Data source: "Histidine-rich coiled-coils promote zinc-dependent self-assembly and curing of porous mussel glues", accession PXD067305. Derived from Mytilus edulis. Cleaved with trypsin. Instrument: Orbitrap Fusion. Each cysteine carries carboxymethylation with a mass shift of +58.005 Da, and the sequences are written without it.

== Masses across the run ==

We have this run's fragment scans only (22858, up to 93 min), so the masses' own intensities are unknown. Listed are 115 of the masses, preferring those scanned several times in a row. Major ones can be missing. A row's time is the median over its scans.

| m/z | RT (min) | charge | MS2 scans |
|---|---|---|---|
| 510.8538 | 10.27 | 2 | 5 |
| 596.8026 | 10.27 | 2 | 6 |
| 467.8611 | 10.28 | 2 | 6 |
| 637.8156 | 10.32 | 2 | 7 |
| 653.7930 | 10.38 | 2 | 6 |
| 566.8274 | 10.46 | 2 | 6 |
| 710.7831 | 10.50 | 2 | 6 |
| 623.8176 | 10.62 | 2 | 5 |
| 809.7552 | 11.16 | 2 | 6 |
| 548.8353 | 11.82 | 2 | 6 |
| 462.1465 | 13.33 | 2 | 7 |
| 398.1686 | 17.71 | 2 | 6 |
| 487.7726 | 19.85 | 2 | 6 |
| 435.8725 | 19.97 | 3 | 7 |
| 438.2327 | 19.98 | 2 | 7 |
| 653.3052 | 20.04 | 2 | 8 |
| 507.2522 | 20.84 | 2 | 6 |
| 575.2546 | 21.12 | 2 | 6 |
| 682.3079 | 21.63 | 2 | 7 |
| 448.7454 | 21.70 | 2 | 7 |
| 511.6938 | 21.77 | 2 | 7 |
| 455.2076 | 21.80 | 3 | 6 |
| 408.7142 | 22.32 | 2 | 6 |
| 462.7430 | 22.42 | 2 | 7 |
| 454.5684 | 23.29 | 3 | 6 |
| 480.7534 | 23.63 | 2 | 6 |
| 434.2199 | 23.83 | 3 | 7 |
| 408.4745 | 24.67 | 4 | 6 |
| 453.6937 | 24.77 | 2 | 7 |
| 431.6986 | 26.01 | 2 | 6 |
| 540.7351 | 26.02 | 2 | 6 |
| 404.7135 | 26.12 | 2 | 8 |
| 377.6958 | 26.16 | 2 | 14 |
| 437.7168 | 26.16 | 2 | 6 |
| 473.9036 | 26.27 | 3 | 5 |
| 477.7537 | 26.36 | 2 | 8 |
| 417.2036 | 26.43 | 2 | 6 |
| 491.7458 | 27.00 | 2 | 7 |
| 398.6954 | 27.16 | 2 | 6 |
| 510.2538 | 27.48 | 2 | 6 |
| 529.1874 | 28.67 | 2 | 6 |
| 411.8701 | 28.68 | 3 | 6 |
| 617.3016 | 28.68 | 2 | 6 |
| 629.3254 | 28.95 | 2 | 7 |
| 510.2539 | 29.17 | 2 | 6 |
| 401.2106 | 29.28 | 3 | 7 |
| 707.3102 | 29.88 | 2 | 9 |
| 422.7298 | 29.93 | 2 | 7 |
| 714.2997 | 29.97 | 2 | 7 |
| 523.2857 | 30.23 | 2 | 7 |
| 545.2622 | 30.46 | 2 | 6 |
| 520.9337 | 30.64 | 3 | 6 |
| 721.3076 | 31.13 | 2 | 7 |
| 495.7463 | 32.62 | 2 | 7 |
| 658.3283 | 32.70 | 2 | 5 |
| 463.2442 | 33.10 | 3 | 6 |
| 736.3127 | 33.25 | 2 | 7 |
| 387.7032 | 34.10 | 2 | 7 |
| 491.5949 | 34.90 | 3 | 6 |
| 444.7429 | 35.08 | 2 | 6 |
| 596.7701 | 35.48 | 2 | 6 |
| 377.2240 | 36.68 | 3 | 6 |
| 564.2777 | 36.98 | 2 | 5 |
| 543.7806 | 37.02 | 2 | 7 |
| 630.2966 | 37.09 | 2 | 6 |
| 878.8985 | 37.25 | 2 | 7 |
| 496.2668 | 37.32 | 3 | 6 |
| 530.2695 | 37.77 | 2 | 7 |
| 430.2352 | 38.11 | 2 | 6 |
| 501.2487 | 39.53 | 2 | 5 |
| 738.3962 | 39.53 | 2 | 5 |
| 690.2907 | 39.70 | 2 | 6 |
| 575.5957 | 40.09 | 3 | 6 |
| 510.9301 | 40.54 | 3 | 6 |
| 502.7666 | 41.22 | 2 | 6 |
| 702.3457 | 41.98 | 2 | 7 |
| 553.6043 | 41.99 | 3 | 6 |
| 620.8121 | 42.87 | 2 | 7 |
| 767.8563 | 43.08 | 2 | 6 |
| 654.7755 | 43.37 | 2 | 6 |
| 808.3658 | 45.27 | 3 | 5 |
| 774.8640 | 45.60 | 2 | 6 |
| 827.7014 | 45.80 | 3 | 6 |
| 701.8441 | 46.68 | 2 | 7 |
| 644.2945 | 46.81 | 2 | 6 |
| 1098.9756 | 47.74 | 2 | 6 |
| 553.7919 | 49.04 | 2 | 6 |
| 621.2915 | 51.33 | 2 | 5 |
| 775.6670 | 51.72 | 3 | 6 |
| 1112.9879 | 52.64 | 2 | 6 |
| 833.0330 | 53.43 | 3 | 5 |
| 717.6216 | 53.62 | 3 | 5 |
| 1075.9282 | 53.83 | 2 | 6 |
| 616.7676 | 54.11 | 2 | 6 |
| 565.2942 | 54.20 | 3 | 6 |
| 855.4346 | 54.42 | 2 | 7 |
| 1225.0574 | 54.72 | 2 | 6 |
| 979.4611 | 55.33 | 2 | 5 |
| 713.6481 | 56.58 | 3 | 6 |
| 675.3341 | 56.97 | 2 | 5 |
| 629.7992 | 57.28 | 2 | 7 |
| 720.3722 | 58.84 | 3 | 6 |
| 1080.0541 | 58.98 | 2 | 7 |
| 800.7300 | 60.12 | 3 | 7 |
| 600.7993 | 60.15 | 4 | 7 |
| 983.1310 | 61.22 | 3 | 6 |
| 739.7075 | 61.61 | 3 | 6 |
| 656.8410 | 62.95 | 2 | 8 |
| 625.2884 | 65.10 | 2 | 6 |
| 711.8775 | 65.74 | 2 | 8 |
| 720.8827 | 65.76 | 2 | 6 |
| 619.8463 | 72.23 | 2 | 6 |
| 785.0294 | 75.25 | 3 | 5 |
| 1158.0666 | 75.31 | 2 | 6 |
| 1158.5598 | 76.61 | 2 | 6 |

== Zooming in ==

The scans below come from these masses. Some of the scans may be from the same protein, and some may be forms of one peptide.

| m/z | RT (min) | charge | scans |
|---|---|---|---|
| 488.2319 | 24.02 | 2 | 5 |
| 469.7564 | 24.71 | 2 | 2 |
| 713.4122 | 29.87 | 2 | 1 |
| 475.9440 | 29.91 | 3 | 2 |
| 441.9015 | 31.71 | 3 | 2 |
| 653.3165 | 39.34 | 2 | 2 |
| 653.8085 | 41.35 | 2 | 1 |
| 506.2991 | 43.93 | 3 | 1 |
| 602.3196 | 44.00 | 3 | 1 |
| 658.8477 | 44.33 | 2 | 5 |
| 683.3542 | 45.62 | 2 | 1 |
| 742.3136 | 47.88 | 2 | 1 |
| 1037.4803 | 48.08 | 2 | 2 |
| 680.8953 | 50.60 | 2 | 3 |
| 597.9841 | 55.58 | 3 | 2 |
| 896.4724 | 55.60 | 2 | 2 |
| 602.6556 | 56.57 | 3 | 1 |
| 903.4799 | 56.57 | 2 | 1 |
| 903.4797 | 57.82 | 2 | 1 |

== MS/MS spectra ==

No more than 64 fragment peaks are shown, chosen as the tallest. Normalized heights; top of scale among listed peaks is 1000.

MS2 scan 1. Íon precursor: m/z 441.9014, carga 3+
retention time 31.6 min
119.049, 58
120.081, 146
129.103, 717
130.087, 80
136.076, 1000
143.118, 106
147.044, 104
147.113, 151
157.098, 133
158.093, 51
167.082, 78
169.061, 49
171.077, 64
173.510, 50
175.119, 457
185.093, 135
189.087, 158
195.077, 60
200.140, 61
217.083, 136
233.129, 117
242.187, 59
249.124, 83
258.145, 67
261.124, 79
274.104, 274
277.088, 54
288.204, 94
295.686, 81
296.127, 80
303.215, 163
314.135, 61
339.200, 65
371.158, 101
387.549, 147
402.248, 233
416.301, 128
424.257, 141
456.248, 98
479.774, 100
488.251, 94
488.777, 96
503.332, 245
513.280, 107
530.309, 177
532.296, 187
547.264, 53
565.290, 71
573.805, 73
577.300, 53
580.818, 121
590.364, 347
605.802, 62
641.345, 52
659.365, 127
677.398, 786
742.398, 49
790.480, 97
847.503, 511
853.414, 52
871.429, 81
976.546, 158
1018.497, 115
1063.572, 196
Peak labels: {"136.076": "immonium Y", "157.098": "internal PS-28", "158.093": "y1-17", "167.082": "internal PS-18", "175.119": "y1", "185.093": "internal PS", "189.087": "internal SE-28", "200.140": "y3-17(2+)", "217.083": "internal SE", "233.129": "a2", "242.187": "internal LK", "258.145": "internal GLS", "261.124": "b2", "274.104": "internal SEG", "295.686": "y5(2+)", "296.127": "internal PSE-18", "303.215": "y2", "314.135": "internal PSE", "339.200": "y6(2+)", "371.158": "internal PSEG", "387.549": "y11(3+)", "416.301": "y3", "424.257": "y8(2+)", "479.774": "y9-18(2+)", "488.777": "y9(2+)", "503.332": "y4", "532.296": "y10(2+)", "580.818": "y11(2+)", "590.364": "y5", "677.398": "y6", "790.480": "y7", "847.503": "y8", "976.546": "y9", "1063.572": "y10"}
ID: YPSEGLSSSLKR, probability 99%

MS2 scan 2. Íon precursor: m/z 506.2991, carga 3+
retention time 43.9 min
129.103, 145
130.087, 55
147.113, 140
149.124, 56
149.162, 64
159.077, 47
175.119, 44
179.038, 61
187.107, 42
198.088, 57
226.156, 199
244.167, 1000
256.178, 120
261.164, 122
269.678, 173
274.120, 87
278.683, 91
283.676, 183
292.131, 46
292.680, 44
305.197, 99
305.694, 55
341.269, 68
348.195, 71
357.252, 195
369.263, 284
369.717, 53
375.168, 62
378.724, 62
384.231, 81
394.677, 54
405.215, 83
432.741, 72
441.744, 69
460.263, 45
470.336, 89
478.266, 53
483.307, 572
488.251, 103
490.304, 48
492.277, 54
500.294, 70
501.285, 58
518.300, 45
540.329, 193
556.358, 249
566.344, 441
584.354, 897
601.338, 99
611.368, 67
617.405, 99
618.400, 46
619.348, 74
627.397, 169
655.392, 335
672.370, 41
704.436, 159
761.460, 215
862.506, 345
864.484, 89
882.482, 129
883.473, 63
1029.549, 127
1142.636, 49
Peak labels: {"129.103": "y1-18", "130.087": "y1-17", "147.113": "y1", "159.077": "internal TG", "226.156": "y2-18", "244.167": "y2", "256.178": "b2", "261.164": "internal FL", "274.120": "internal GSF-18", "283.676": "b5-18(2+)", "292.131": "internal GSF", "292.680": "b5(2+)", "341.269": "a3", "348.195": "internal SFL", "357.252": "y3", "369.263": "b3", "369.717": "b7-18(2+)", "378.724": "b7(2+)", "405.215": "internal GSFL", "441.744": "b9-18(2+)", "470.336": "y4", "483.307": "b4", "500.294": "precursor-18(3+)", "556.358": "a5", "566.344": "b5-18", "584.354": "b5", "617.405": "y5", "627.397": "a6", "655.392": "b6", "704.436": "y6", "761.460": "y7", "862.506": "y8", "882.482": "b9-18", "883.473": "b9-17", "1029.549": "b10-18", "1142.636": "b11-18"}
ID: RVINTATGSFLLPK, probability 99%

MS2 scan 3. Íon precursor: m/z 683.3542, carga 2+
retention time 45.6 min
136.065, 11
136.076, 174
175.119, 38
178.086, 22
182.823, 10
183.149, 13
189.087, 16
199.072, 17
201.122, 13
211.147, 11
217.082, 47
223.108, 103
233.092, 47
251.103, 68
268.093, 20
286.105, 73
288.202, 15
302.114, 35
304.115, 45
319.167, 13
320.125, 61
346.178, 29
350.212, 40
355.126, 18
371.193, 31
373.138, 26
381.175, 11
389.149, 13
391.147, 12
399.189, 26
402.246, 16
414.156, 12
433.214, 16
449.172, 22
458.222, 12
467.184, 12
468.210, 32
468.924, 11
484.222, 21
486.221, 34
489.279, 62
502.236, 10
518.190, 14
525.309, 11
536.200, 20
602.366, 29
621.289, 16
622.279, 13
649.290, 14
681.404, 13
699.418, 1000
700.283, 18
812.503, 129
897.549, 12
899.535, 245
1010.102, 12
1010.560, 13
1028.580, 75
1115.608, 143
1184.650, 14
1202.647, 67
Peak labels: {"136.076": "immonium Y", "175.119": "y1", "183.149": "internal LP-28", "189.087": "internal SE-28", "199.072": "internal SE-18", "201.122": "internal SL", "211.147": "internal LP", "217.082": "internal SE", "223.108": "a2", "233.092": "b2-18", "251.103": "b2", "286.105": "internal SSE-18", "288.202": "y2", "304.115": "internal SSE", "320.125": "b3-18", "350.212": "y6(2+)", "391.147": "internal SSES", "402.246": "y3", "449.172": "b4-18", "467.184": "b4", "489.279": "y4", "525.309": "internal PISNL", "536.200": "b5-18", "602.366": "y5", "649.290": "b6-18", "681.404": "y6-18", "699.418": "y6", "812.503": "y7", "899.535": "y8", "1010.560": "y9-18", "1028.580": "y9", "1115.608": "y10", "1184.650": "y11-18", "1202.647": "y11"}
ID: YSSESLPISNLR, probability 99%

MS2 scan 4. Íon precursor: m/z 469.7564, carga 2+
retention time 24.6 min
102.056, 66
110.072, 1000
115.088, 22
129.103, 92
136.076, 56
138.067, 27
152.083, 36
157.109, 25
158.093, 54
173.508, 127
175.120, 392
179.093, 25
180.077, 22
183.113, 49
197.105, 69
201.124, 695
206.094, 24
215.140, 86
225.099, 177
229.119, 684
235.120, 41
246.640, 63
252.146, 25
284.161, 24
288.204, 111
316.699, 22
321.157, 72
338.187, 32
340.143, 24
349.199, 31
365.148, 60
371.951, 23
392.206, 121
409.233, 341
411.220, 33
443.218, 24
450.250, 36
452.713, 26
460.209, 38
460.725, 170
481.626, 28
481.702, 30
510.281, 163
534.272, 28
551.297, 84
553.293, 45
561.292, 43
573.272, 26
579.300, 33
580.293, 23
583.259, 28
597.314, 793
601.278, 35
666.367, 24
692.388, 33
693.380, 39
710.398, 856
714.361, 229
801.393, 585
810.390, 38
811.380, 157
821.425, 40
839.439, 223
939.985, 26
Peak labels: {"102.056": "immonium E", "110.072": "immonium H", "157.109": "y1-18", "158.093": "y1-17", "175.120": "y1", "201.124": "a2", "229.119": "b2", "235.120": "internal PH", "246.640": "y4-18(2+)", "392.206": "y3-17", "409.233": "y3", "510.281": "y4", "579.300": "y5-18", "597.314": "y5", "692.388": "y6-18", "710.398": "y6", "821.425": "y7-18", "839.439": "y7"}
ID: VEISTPHR, probability 99%
Probable co-eluting peptide: HSYNVYR, 2+, precursor 469.73. Ions: b2 225.099, y4 551.297, b5 601.278, y5 714.361, y6 801.393

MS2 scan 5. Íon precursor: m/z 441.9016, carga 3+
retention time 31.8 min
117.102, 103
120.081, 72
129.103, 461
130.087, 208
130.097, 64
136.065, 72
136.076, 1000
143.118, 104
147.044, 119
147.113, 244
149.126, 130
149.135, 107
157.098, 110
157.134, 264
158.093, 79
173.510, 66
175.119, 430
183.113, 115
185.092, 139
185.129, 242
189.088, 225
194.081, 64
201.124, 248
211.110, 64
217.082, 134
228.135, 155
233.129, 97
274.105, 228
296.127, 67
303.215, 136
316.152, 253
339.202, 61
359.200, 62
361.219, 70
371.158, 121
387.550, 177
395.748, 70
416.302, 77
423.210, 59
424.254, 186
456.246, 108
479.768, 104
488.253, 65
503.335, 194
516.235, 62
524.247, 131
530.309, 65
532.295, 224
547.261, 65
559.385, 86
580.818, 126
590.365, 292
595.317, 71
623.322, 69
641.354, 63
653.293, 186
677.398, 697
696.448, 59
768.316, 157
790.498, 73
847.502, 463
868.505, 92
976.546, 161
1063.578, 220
The same precursor as scan 1 and at about the same time. Recurring here: that scan's y6(2+), y8, y8(2+), y9, y10, y10(2+), y11(2+) and y11(3+).
Peak labels: {"136.076": "immonium Y", "157.098": "internal PS-28", "158.093": "y1-17", "175.119": "y1", "183.113": "internal LS-18", "185.092": "internal PS", "189.088": "internal SE-28", "201.124": "internal LS", "217.082": "internal SE", "233.129": "a2", "274.105": "internal SEG", "303.215": "y2", "339.202": "y6(2+)", "371.158": "internal PSEG", "387.550": "y11(3+)", "395.748": "y7(2+)", "416.302": "y3", "424.254": "y8(2+)", "479.768": "y9-18(2+)", "503.335": "y4", "532.295": "y10(2+)", "580.818": "y11(2+)", "590.365": "y5", "677.398": "y6", "847.502": "y8", "976.546": "y9", "1063.578": "y10"}
ID: YPSEGLSSSLKR, probability 99%

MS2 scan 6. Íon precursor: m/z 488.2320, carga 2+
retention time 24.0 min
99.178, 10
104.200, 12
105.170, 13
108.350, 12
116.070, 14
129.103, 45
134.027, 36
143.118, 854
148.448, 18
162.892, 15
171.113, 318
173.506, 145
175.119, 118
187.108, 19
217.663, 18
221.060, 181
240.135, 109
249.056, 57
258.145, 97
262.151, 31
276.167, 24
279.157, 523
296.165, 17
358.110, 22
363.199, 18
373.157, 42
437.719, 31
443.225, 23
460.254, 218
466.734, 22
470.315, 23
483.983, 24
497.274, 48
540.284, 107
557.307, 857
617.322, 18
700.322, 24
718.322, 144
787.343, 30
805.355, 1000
Peak labels: {"143.118": "a2", "171.113": "b2", "175.119": "y1", "187.108": "internal VS", "221.060": "internal SC-28", "240.135": "b3-18", "249.056": "internal SC", "258.145": "b3", "262.151": "y2", "279.157": "y5(2+)", "363.199": "y3", "443.225": "y4-17", "460.254": "y4", "540.284": "y5-17", "557.307": "y5", "718.322": "y6", "787.343": "y7-18", "805.355": "y7"}
ID: AVSCPPTSR, probability 99%

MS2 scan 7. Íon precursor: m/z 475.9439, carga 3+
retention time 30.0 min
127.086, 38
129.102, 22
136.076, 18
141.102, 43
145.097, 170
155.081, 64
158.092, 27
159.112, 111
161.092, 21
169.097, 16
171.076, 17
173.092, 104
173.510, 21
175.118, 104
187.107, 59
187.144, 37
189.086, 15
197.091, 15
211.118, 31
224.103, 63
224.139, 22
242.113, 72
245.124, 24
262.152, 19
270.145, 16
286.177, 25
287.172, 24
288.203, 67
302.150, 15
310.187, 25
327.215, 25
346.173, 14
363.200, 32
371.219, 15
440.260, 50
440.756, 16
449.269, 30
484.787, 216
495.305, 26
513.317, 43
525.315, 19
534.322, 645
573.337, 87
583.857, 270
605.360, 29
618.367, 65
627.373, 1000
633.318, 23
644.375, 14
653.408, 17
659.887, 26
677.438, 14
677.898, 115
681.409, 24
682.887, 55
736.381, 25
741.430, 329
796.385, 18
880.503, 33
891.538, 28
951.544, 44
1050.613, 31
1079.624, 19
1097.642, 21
Peak labels: {"141.102": "internal PA-28", "145.097": "a2", "155.081": "b2-18", "158.092": "y1-17", "159.112": "internal SV-28", "161.092": "internal TS-28", "169.097": "internal PA", "171.076": "internal TS-18", "173.092": "b2", "175.118": "y1", "187.107": "internal SV", "189.086": "internal TS", "242.113": "b3-18", "245.124": "y2-17", "262.152": "y2", "286.177": "internal SVV", "287.172": "y5(2+)", "327.215": "internal VAR", "346.173": "y3-17", "363.200": "y3", "371.219": "y7(2+)", "440.260": "y8-18(2+)", "440.756": "y8-17(2+)", "449.269": "y8(2+)", "484.787": "y9(2+)", "525.315": "y10-18(2+)", "534.322": "y10(2+)", "573.337": "y5", "583.857": "y11(2+)", "618.367": "y12-18(2+)", "627.373": "y12(2+)", "644.375": "y6", "677.898": "y13(2+)", "741.430": "y7", "880.503": "y8-17", "951.544": "y9-17", "1050.613": "y10-17"}
ID: ATSVVARPAPLTSR, probability 99%

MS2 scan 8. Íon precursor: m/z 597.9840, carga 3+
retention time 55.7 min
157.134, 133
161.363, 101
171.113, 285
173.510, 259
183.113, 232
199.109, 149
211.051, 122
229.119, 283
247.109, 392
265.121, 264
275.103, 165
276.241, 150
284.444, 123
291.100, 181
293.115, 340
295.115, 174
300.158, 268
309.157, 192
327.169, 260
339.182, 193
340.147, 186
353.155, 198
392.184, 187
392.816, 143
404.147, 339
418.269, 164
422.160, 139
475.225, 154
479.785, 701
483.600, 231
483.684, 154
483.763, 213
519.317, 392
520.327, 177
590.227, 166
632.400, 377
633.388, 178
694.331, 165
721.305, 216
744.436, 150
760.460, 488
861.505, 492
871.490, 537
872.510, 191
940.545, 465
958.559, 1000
Peak labels: {"171.113": "internal GL", "199.109": "internal PT", "229.119": "internal EV", "265.121": "a2", "275.103": "b2-18", "293.115": "b2", "300.158": "internal VEA", "309.157": "internal PTQ-18", "327.169": "internal PTQ", "392.184": "internal YEV", "404.147": "b3-18", "418.269": "y4", "422.160": "b3", "479.785": "y9(2+)", "519.317": "y5", "632.400": "y6", "721.305": "b6", "760.460": "y7", "861.505": "y8", "940.545": "y9-18", "958.559": "y9"}
ID: EYEVEAIPTQITTGLK, probability 99%

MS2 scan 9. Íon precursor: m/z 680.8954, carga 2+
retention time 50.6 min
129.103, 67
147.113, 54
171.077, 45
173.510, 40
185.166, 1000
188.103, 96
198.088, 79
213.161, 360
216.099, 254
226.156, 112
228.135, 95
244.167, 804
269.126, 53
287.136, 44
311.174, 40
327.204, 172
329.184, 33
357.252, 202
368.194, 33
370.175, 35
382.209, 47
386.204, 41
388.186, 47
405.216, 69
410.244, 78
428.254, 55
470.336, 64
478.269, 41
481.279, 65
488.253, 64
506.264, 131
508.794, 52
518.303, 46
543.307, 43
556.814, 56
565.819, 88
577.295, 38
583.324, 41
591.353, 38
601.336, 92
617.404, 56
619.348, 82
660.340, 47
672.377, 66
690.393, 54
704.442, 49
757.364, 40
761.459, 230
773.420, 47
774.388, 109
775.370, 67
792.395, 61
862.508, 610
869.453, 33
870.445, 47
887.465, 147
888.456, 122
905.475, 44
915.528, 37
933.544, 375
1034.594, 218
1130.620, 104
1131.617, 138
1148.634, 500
Compared with scan 2, this peptide measures about 156.10 Da lighter. The peaks in common include scan 2's y1, y2, y3, y4, y5, y6, y7 and y8. Moved by the same mass: scan 2's b3 to 213.161 (b2 here), b4 to 327.204 (b3 here), b5 to 428.254 (b4 here).
Peak labels: {"129.103": "y1-18", "147.113": "y1", "185.166": "a2", "188.103": "internal NT-28", "198.088": "internal NT-18", "213.161": "b2", "216.099": "internal NT", "226.156": "y2-18", "228.135": "internal IN", "244.167": "y2", "269.126": "internal NTA-18", "287.136": "internal NTA", "311.174": "internal INT-18", "327.204": "b3", "329.184": "internal INT", "357.252": "y3", "388.186": "internal NTAT", "405.216": "internal GSFL", "410.244": "b4-18", "428.254": "b4", "470.336": "y4", "481.279": "b5-18", "508.794": "y10-18(2+)", "565.819": "y11-18(2+)", "617.404": "y5", "704.442": "y6", "761.459": "y7", "862.508": "y8", "915.528": "y9-18", "933.544": "y9", "1034.594": "y10", "1130.620": "y11-18", "1131.617": "y11-17", "1148.634": "y11"}
ID: VINTATGSFLLPK, probability 99%

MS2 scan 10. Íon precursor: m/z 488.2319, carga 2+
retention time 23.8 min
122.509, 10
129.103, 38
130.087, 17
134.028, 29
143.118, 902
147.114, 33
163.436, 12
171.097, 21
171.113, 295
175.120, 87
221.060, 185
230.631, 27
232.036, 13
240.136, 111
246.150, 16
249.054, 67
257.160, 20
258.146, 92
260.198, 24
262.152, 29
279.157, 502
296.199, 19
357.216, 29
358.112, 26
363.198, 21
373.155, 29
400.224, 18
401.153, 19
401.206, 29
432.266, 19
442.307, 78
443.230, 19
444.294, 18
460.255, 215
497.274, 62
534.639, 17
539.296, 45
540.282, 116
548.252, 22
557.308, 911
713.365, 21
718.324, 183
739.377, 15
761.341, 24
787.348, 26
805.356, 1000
Same precursor as scan 6 and at about the same time. The peaks in common include scan 6's y1, y2, y3, y4, y5, y5(2+), y6 and y7.
Peak labels: {"143.118": "a2", "171.113": "b2", "175.120": "y1", "221.060": "internal SC-28", "230.631": "y4(2+)", "240.136": "b3-18", "249.054": "internal SC", "258.146": "b3", "262.152": "y2", "279.157": "y5(2+)", "363.198": "y3", "401.153": "b4-18", "443.230": "y4-17", "460.255": "y4", "539.296": "y5-18", "540.282": "y5-17", "557.308": "y5", "718.324": "y6", "787.348": "y7-18", "805.356": "y7"}
ID: AVSCPPTSR, probability 99%

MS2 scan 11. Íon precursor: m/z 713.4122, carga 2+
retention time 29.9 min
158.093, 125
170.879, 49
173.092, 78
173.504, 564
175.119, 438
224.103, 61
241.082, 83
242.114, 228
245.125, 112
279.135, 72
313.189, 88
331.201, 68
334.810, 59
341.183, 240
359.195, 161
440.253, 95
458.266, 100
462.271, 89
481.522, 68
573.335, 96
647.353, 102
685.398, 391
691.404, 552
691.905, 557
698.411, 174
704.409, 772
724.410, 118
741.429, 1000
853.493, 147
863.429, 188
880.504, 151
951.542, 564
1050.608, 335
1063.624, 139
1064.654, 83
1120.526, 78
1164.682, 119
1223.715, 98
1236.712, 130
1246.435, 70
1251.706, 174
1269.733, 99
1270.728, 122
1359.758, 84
The same neutral mass as scan 7, in a different charge state and at about the same time. Shared peaks include that scan's b2, y1, y5 and y7.
Peak labels: {"158.093": "y1-17", "173.092": "b2", "175.119": "y1", "242.114": "b3-18", "245.125": "y2-17", "341.183": "b4-18", "359.195": "b4", "440.253": "b5-18", "458.266": "b5", "573.335": "y5", "685.398": "b7", "704.409": "precursor-18(2+)", "724.410": "y7-17", "741.429": "y7", "853.493": "b9", "880.504": "y8-17", "951.542": "y9-17", "1050.608": "y10-17", "1063.624": "b11", "1164.682": "b12", "1223.715": "a13", "1236.712": "y12-17", "1251.706": "b13"}
ID: ATSVVARPAPLTSR, probability 99%

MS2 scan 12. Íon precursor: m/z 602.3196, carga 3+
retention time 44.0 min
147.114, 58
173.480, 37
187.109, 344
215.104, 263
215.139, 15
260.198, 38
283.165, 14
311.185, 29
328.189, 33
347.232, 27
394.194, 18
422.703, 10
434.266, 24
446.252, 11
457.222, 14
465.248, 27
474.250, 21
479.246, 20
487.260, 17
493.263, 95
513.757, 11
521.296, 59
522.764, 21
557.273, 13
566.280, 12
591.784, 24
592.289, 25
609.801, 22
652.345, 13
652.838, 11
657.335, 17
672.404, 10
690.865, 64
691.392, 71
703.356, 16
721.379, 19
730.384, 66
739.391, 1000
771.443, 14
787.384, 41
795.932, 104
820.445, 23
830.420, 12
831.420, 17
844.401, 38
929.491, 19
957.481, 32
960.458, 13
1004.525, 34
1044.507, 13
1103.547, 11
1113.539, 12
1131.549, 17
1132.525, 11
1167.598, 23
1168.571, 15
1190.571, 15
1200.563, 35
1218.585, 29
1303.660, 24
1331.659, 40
Peak labels: {"147.114": "y1", "187.109": "a2", "215.104": "b2", "260.198": "y2", "311.185": "internal PGR", "328.189": "b3", "347.232": "y3", "434.266": "y4", "474.250": "internal PGRY", "493.263": "b9(2+)", "521.296": "y5", "690.865": "y13(2+)", "730.384": "y14-18(2+)", "739.391": "y14(2+)", "795.932": "y15(2+)", "820.445": "y8", "1004.525": "y10", "1167.598": "y11"}
ID: DVIPGRYPSEGLSSSLK, probability 99%

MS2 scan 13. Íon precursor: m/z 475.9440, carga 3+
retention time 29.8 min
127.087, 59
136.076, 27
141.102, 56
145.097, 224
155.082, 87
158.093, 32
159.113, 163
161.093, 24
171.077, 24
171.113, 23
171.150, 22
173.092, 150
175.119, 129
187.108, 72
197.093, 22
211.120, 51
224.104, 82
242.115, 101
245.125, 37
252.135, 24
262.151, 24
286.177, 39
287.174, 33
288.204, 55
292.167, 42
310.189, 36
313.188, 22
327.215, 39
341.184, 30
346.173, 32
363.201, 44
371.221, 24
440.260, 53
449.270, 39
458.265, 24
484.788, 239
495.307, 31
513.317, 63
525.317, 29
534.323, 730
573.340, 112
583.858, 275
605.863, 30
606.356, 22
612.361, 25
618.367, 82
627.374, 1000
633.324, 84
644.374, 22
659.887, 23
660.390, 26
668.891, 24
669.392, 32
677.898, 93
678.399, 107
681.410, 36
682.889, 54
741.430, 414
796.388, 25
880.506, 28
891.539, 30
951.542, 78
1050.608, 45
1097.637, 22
Same precursor as scan 7 and at about the same time. The peaks in common include that scan's y7, y7(2+), y8(2+), y9(2+), y10(2+), y11(2+), y12(2+) and y13(2+).
Peak labels: {"145.097": "a2", "155.082": "b2-18", "158.093": "y1-17", "159.113": "internal SV-28", "171.113": "internal VA", "173.092": "b2", "175.119": "y1", "187.108": "internal SV", "242.115": "b3-18", "245.125": "y2-17", "262.151": "y2", "286.177": "internal SVV", "287.174": "y5(2+)", "327.215": "internal VAR", "341.184": "b4-18", "346.173": "y3-17", "363.201": "y3", "371.221": "y7(2+)", "440.260": "y8-18(2+)", "449.270": "y8(2+)", "458.265": "b5", "484.788": "y9(2+)", "525.317": "y10-18(2+)", "534.323": "y10(2+)", "573.340": "y5", "583.858": "y11(2+)", "618.367": "y12-18(2+)", "627.374": "y12(2+)", "644.374": "y6", "668.891": "y13-18(2+)", "669.392": "y13-18(2+) 13C", "677.898": "y13(2+)", "678.399": "y13(2+) 13C", "741.430": "y7", "880.506": "y8-17", "951.542": "y9-17", "1050.608": "y10-17"}
ID: ATSVVARPAPLTSR, probability 99%

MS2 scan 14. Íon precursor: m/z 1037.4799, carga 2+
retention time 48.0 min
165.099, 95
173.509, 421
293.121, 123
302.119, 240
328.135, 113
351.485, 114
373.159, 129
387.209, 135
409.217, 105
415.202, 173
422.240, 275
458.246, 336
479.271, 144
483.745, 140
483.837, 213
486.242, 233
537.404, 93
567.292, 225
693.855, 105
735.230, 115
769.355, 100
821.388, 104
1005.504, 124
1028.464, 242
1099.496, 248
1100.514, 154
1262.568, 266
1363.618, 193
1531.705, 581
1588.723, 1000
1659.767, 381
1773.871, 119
Peak labels: {"302.119": "b3", "387.209": "a4", "409.217": "y3", "415.202": "b4", "422.240": "b5-64", "458.246": "a5", "486.242": "b5", "567.292": "y5", "769.355": "y7", "821.388": "y17-18(2+)", "1028.464": "y10", "1099.496": "y11", "1262.568": "y12", "1363.618": "y13", "1531.705": "y15", "1588.723": "y16", "1659.767": "y17"}
ID: GPM(ox)LAGPATYASTASDSAFSR, probability 99%

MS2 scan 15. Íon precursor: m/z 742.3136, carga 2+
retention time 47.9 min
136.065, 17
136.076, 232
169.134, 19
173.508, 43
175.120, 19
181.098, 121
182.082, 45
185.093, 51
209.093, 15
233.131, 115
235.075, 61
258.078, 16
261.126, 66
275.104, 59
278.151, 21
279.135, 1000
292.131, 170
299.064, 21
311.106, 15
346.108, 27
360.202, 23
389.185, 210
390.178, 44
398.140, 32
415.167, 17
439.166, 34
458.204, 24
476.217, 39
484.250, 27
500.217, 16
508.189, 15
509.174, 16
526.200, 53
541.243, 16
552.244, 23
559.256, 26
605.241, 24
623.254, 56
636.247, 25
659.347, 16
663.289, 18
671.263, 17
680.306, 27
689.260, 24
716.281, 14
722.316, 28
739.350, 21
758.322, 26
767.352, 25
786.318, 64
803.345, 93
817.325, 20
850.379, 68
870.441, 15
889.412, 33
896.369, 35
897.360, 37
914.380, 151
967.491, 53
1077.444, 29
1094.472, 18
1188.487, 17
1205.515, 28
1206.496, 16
Peak labels: {"136.076": "immonium Y", "182.082": "y1", "235.075": "internal SM(ox)", "261.126": "y2-18", "275.104": "b2-17", "279.135": "y2", "292.131": "b2", "311.106": "internal M(ox)Y", "389.185": "b3", "398.140": "internal SM(ox)Y", "439.166": "internal M(ox)YQ", "476.217": "internal PYQS", "526.200": "internal YQSM(ox)", "552.244": "b4", "623.254": "internal PYQSM(ox)", "663.289": "b5-17", "680.306": "b5", "786.318": "y6-18", "850.379": "b7-64", "896.369": "b7-18", "897.360": "b7-17", "914.380": "b7", "1077.444": "b8", "1188.487": "b9-17", "1205.515": "b9"}
ID: YQPYQSM(ox)YQPY, probability 99%

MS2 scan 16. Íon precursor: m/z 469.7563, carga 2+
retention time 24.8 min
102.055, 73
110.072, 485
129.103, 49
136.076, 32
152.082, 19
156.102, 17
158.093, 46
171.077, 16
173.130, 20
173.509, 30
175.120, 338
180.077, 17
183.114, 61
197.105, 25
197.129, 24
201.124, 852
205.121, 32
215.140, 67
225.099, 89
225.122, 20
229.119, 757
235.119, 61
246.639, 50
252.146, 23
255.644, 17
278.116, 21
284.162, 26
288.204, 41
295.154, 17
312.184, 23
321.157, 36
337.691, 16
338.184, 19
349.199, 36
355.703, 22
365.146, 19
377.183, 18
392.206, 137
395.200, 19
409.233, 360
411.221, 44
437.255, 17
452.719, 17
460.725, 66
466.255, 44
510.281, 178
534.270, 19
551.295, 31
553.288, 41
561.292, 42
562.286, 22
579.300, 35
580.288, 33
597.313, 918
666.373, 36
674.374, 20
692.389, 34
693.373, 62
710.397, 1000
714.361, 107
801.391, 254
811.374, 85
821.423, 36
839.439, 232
Same precursor as scan 4 and at about the same time. Shared peaks include scan 4's b2, y1, y3, y4, y5, y6 and y7.
Peak labels: {"102.055": "immonium E", "110.072": "immonium H", "158.093": "y1-17", "175.120": "y1", "201.124": "a2", "229.119": "b2", "235.119": "internal PH", "246.639": "y4-18(2+)", "255.644": "y4(2+)", "295.154": "y2-17", "355.703": "y6(2+)", "392.206": "y3-17", "409.233": "y3", "510.281": "y4", "579.300": "y5-18", "580.288": "y5-17", "597.313": "y5", "692.389": "y6-18", "693.373": "y6-17", "710.397": "y6", "821.423": "y7-18", "839.439": "y7"}
ID: VEISTPHR, probability 99%
Probable co-eluting peptide: HSYNVYR, 2+, precursor 469.73. Ions: b2 225.099, y2 338.184, y3 437.255, y4 551.295, y5 714.361, y6 801.391

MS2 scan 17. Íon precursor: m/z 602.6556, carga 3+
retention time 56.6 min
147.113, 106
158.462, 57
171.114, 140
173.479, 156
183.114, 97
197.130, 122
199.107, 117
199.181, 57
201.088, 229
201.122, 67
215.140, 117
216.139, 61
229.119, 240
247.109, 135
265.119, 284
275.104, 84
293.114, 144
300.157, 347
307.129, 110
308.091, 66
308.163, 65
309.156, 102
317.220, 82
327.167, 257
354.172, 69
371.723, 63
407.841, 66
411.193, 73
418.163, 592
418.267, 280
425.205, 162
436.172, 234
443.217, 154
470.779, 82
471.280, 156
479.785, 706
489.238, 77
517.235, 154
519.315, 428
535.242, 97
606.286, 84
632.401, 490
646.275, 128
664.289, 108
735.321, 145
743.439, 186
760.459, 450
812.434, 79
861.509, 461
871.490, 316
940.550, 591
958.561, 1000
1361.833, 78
Against scan 8, this peptide measures about 14.01 Da heavier. Shared peaks include scan 8's b2, y4, y5, y6, y7, y8, y9 and y9(2+). Moved by the same mass: scan 8's b3 to 436.172, b6 to 735.321.
Peak labels: {"147.113": "y1", "171.114": "internal GL", "197.130": "internal IT-18", "199.107": "internal PT", "201.088": "internal EA", "201.122": "y4-17(2+)", "215.140": "internal IT", "229.119": "internal VE", "265.119": "a2", "275.104": "b2-18", "293.114": "b2", "300.157": "internal VEA", "307.129": "internal YE(me)", "309.156": "internal PTQ-18", "317.220": "y3", "327.167": "internal PTQ", "418.163": "b3-18", "418.267": "y4", "436.172": "b3", "443.217": "internal E(me)VEA", "470.779": "y9-18(2+)", "479.785": "y9(2+)", "517.235": "b4-18", "519.315": "y5", "535.242": "b4", "632.401": "y6", "646.275": "b5-18", "664.289": "b5", "735.321": "b6", "743.439": "y7-17", "760.459": "y7", "861.509": "y8", "940.550": "y9-18", "958.561": "y9"}
ID: EYE(me)VEAIPTQITTGLK, probability 85% / E(me)YEVEAIPTQITTGLK, probability 5%

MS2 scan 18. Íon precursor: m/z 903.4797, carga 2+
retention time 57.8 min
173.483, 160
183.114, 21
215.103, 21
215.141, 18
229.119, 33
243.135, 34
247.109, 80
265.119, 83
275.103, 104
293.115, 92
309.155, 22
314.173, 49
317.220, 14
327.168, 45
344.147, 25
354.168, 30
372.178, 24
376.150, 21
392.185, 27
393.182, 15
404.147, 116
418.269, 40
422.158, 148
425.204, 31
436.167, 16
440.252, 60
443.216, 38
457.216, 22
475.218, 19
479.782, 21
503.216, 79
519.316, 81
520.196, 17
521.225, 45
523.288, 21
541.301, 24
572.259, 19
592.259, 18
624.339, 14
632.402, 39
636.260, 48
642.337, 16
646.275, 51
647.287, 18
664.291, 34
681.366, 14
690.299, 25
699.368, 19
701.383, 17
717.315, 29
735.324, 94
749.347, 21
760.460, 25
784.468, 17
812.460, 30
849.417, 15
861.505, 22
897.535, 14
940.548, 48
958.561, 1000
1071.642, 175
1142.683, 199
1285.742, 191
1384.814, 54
Same neutral mass as scan 17, at another charge. A modification may sit on another residue here, which would move the fragments between the two sites. Recurring here: that scan's y3, y4, y5, y6, y7, y8, y9 and y9(2+).
Peak labels: {"215.103": "internal E(me)A", "215.141": "internal IT", "229.119": "internal EV", "243.135": "internal VE(me)", "265.119": "a2", "275.103": "b2-18", "293.115": "b2", "309.155": "internal PTQ-18", "314.173": "internal VE(me)A", "317.220": "y3", "327.168": "internal PTQ", "354.168": "internal EVE(me)-18", "372.178": "internal EVE(me)", "392.185": "internal YEV", "404.147": "b3-18", "418.269": "y4", "422.158": "b3", "440.252": "internal IPTQ", "443.216": "internal EVE(me)A", "479.782": "y9(2+)", "503.216": "b4-18", "519.316": "y5", "521.225": "b4", "541.301": "internal PTQIT", "632.402": "y6", "646.275": "b5-18", "664.291": "b5", "717.315": "b6-18", "735.324": "b6", "760.460": "y7", "861.505": "y8", "940.548": "y9-18", "958.561": "y9", "1071.642": "y10", "1142.683": "y11", "1285.742": "y12", "1384.814": "y13"}
ID: EYEVE(me)AIPTQITTGLK, probability 90%

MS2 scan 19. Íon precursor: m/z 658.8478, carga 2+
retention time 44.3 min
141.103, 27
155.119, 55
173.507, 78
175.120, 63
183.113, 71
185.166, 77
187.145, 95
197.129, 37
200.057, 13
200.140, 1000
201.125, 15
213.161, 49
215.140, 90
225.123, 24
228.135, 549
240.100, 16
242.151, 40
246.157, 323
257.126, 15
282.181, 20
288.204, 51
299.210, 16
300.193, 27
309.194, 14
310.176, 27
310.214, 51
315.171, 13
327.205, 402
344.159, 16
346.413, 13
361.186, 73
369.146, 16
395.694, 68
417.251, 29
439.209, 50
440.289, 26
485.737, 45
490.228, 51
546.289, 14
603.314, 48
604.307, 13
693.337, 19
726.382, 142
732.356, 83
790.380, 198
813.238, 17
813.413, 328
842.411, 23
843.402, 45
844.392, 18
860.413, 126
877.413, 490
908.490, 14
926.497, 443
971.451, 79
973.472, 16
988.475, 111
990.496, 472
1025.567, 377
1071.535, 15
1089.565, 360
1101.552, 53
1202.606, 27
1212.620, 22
Peak labels: {"175.120": "y1", "183.113": "internal IS-18", "185.166": "internal IV-28", "200.140": "a2", "201.125": "internal IS", "213.161": "internal IV", "228.135": "b2", "282.181": "internal VIS-18", "288.204": "y2", "299.210": "a3", "300.193": "internal VIS", "309.194": "b3-18", "310.176": "b3-17", "327.205": "b3", "395.694": "y6(2+)", "417.251": "y3", "439.209": "y7(2+)", "440.289": "b4", "546.289": "y4", "726.382": "y6-64", "790.380": "y6", "813.413": "y7-64", "877.413": "y7", "926.497": "y8-64", "973.472": "y8-17", "990.496": "y8", "1025.567": "y9-64", "1089.565": "y9"}
ID: NIVISPM(ox)EELR, probability 99%
Probable co-eluting peptide: ITIQQELEDAR, 2+, precursor 658.35. Ions: b2 215.140, y2 246.157, y3 361.186, y4 490.228, y5 603.314, y6 732.356, y7 860.413, y8 988.475, y9 1101.552, y10 1202.606

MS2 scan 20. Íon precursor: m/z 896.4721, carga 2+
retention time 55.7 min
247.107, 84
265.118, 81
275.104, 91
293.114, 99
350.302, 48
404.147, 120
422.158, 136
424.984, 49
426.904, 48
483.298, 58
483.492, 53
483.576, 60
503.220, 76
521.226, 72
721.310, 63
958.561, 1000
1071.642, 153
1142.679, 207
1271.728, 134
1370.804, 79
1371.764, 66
The same neutral mass as scan 8, in a different charge state and at about the same time. Shared peaks include scan 8's b2, b3, b6 and y9.
Peak labels: {"265.118": "a2", "275.104": "b2-18", "293.114": "b2", "404.147": "b3-18", "422.158": "b3", "503.220": "b4-18", "521.226": "b4", "721.310": "b6", "958.561": "y9", "1071.642": "y10", "1142.679": "y11", "1271.728": "y12", "1370.804": "y13"}
ID: EYEVEAIPTQITTGLK, probability 90%

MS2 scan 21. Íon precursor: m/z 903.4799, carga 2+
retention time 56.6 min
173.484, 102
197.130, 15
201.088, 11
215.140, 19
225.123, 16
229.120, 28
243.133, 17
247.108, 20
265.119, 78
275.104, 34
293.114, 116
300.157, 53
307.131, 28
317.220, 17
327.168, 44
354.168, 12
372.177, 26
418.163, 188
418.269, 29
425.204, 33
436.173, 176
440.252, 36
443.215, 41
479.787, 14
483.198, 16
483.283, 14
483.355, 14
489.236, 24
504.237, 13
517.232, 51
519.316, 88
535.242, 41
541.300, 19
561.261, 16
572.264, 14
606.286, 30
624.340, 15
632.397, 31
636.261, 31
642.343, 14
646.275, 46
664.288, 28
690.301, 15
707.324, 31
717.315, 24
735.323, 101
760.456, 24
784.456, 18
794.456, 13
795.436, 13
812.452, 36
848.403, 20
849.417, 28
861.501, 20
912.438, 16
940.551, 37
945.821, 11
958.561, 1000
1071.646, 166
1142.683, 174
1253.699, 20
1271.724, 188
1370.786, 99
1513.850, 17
Same neutral mass as scan 17, at another charge and at about the same time. Shared peaks include scan 17's y3, y4, y5, y6, y7, y8, y9 and y9(2+).
Peak labels: {"197.130": "internal IT-18", "201.088": "internal EA", "215.140": "internal IT", "225.123": "internal E(me)V-18", "229.120": "internal VE", "243.133": "internal E(me)V", "265.119": "a2", "275.104": "b2-18", "293.114": "b2", "300.157": "internal VEA", "307.131": "internal YE(me)", "317.220": "y3", "327.168": "internal PTQ", "354.168": "internal E(me)VE-18", "372.177": "internal E(me)VE", "418.163": "b3-18", "418.269": "y4", "436.173": "b3", "440.252": "internal IPTQ", "443.215": "internal E(me)VEA", "479.787": "y9(2+)", "517.232": "b4-18", "519.316": "y5", "535.242": "b4", "541.300": "internal PTQIT", "632.397": "y6", "646.275": "b5-18", "664.288": "b5", "707.324": "a6", "717.315": "b6-18", "735.323": "b6", "760.456": "y7", "848.403": "b7", "861.501": "y8", "940.551": "y9-18", "958.561": "y9", "1071.646": "y10", "1142.683": "y11", "1271.724": "y12", "1370.786": "y13", "1513.850": "y14"}
ID: EYE(me)VEAIPTQITTGLK, probability 90%

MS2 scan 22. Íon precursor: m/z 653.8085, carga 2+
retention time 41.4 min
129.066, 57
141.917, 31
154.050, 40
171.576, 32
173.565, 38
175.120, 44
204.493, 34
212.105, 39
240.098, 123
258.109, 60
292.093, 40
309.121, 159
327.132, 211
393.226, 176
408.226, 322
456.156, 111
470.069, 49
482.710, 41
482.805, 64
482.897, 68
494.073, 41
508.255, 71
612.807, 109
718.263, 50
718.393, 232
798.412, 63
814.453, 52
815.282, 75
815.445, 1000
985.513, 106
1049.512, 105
Peak labels: {"175.120": "y1", "240.098": "b2-18", "258.109": "b2", "327.132": "b3-18", "393.226": "y3", "408.226": "y7(2+)", "508.255": "y4", "718.393": "y6", "798.412": "y7-17", "815.445": "y7", "985.513": "y9-64", "1049.512": "y9"}
ID: EQSM(ox)PPIN(deam)FAR, probability 99%

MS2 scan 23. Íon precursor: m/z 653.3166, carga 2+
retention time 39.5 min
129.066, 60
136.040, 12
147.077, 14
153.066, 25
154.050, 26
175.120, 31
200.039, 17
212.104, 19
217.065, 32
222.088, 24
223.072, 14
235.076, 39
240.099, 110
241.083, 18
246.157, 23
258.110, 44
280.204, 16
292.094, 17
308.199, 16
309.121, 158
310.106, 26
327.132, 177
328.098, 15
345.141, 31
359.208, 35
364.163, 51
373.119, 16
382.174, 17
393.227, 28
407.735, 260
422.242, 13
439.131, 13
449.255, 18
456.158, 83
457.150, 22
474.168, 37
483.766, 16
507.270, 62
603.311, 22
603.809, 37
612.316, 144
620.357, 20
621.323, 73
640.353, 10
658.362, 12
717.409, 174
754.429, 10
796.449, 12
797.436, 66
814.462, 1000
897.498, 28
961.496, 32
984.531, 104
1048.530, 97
Relative to scan 22, this peptide measures about 0.98 Da lighter. Recurring here: scan 22's b2, y1 and y3. Moved by the same mass, divided by the ion's charge: scan 22's y4 to 507.270, y6 to 717.409, y7 to 814.462, y7(2+) to 407.735, y9 to 1048.530.
Peak labels: {"175.120": "y1", "217.065": "internal SM(ox)-18", "235.076": "internal SM(ox)", "240.099": "b2-18", "241.083": "b2-17", "246.157": "y2", "258.110": "b2", "308.199": "internal PPI", "327.132": "b3-18", "345.141": "b3", "359.208": "y6(2+)", "393.227": "y3", "407.735": "y7(2+)", "422.242": "internal PPIN", "474.168": "b4-18", "507.270": "y4", "620.357": "y5", "621.323": "precursor-64(2+)", "640.353": "internal PPINFA", "717.409": "y6", "797.436": "y7-17", "814.462": "y7", "897.498": "y8-64", "961.496": "y8", "984.531": "y9-64", "1048.530": "y9"}
ID: EQSM(ox)PPINFAR, probability 99%

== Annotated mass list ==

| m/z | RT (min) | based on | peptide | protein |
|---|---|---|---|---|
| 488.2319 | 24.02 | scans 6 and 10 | AVSCPPTSR | Uncharacterized protein (A0A8S3QCA1) |
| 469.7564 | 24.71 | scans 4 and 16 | VEISTPHR | Uncharacterized protein (A0A8S3QCA1) |
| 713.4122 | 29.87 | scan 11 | ATSVVARPAPLTSR | Uncharacterized protein (A0A8S3QCA1) |
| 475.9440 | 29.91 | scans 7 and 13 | ATSVVARPAPLTSR | Uncharacterized protein (A0A8S3QCA1) |
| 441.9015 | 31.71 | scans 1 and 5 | YPSEGLSSSLKR | Uncharacterized protein (A0A8S3QCA1) |
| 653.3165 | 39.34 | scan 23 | EQSM(ox)PPINFAR | Uncharacterized protein (A0A8S3QCA1) |
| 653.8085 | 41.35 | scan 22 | EQSM(ox)PPIN(deam)FAR | Uncharacterized protein (A0A8S3QCA1) |
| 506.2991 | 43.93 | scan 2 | RVINTATGSFLLPK | Uncharacterized protein (A0A8S3QCA1) |
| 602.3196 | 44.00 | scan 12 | DVIPGRYPSEGLSSSLK | Uncharacterized protein (A0A8S3QCA1) |
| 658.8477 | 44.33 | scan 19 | NIVISPM(ox)EELR | Uncharacterized protein (A0A8S3QCA1) |
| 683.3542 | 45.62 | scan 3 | YSSESLPISNLR | Uncharacterized protein (A0A8S3QCA1) |
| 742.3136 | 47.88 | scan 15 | YQPYQSM(ox)YQPY | Uncharacterized protein (A0A8S3QCA1) |
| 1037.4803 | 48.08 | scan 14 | GPM(ox)LAGPATYASTASDSAFSR | Uncharacterized protein (A0A8S3QCA1) |
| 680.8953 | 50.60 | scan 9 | VINTATGSFLLPK | Uncharacterized protein (A0A8S3QCA1) |
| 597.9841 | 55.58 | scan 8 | EYEVEAIPTQITTGLK | Uncharacterized protein (A0A8S3QCA1) |
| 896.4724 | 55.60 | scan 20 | EYEVEAIPTQITTGLK | Uncharacterized protein (A0A8S3QCA1) |
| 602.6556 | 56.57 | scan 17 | EYE(me)VEAIPTQITTGLK (site uncertain) | Uncharacterized protein (A0A8S3QCA1) |
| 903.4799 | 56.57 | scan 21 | EYE(me)VEAIPTQITTGLK | Uncharacterized protein (A0A8S3QCA1) |
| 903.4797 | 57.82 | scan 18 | EYEVE(me)AIPTQITTGLK | Uncharacterized protein (A0A8S3QCA1) |

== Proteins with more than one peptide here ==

- Scans 1, 2, 3, 4, 5, 6, 7, 8, 9, 10, 11, 12, 13, 14, 15, 16, 17, 18, 19, 20, 21, 22 and 23: 13 peptides of Uncharacterized protein (MEDL_7520, A0A8S3QCA1). These scans cover residues 438-458, 525-536, 661-683, 715-736, 743-767, 785-802, 815-822 and 843-858 of its 1031 residues.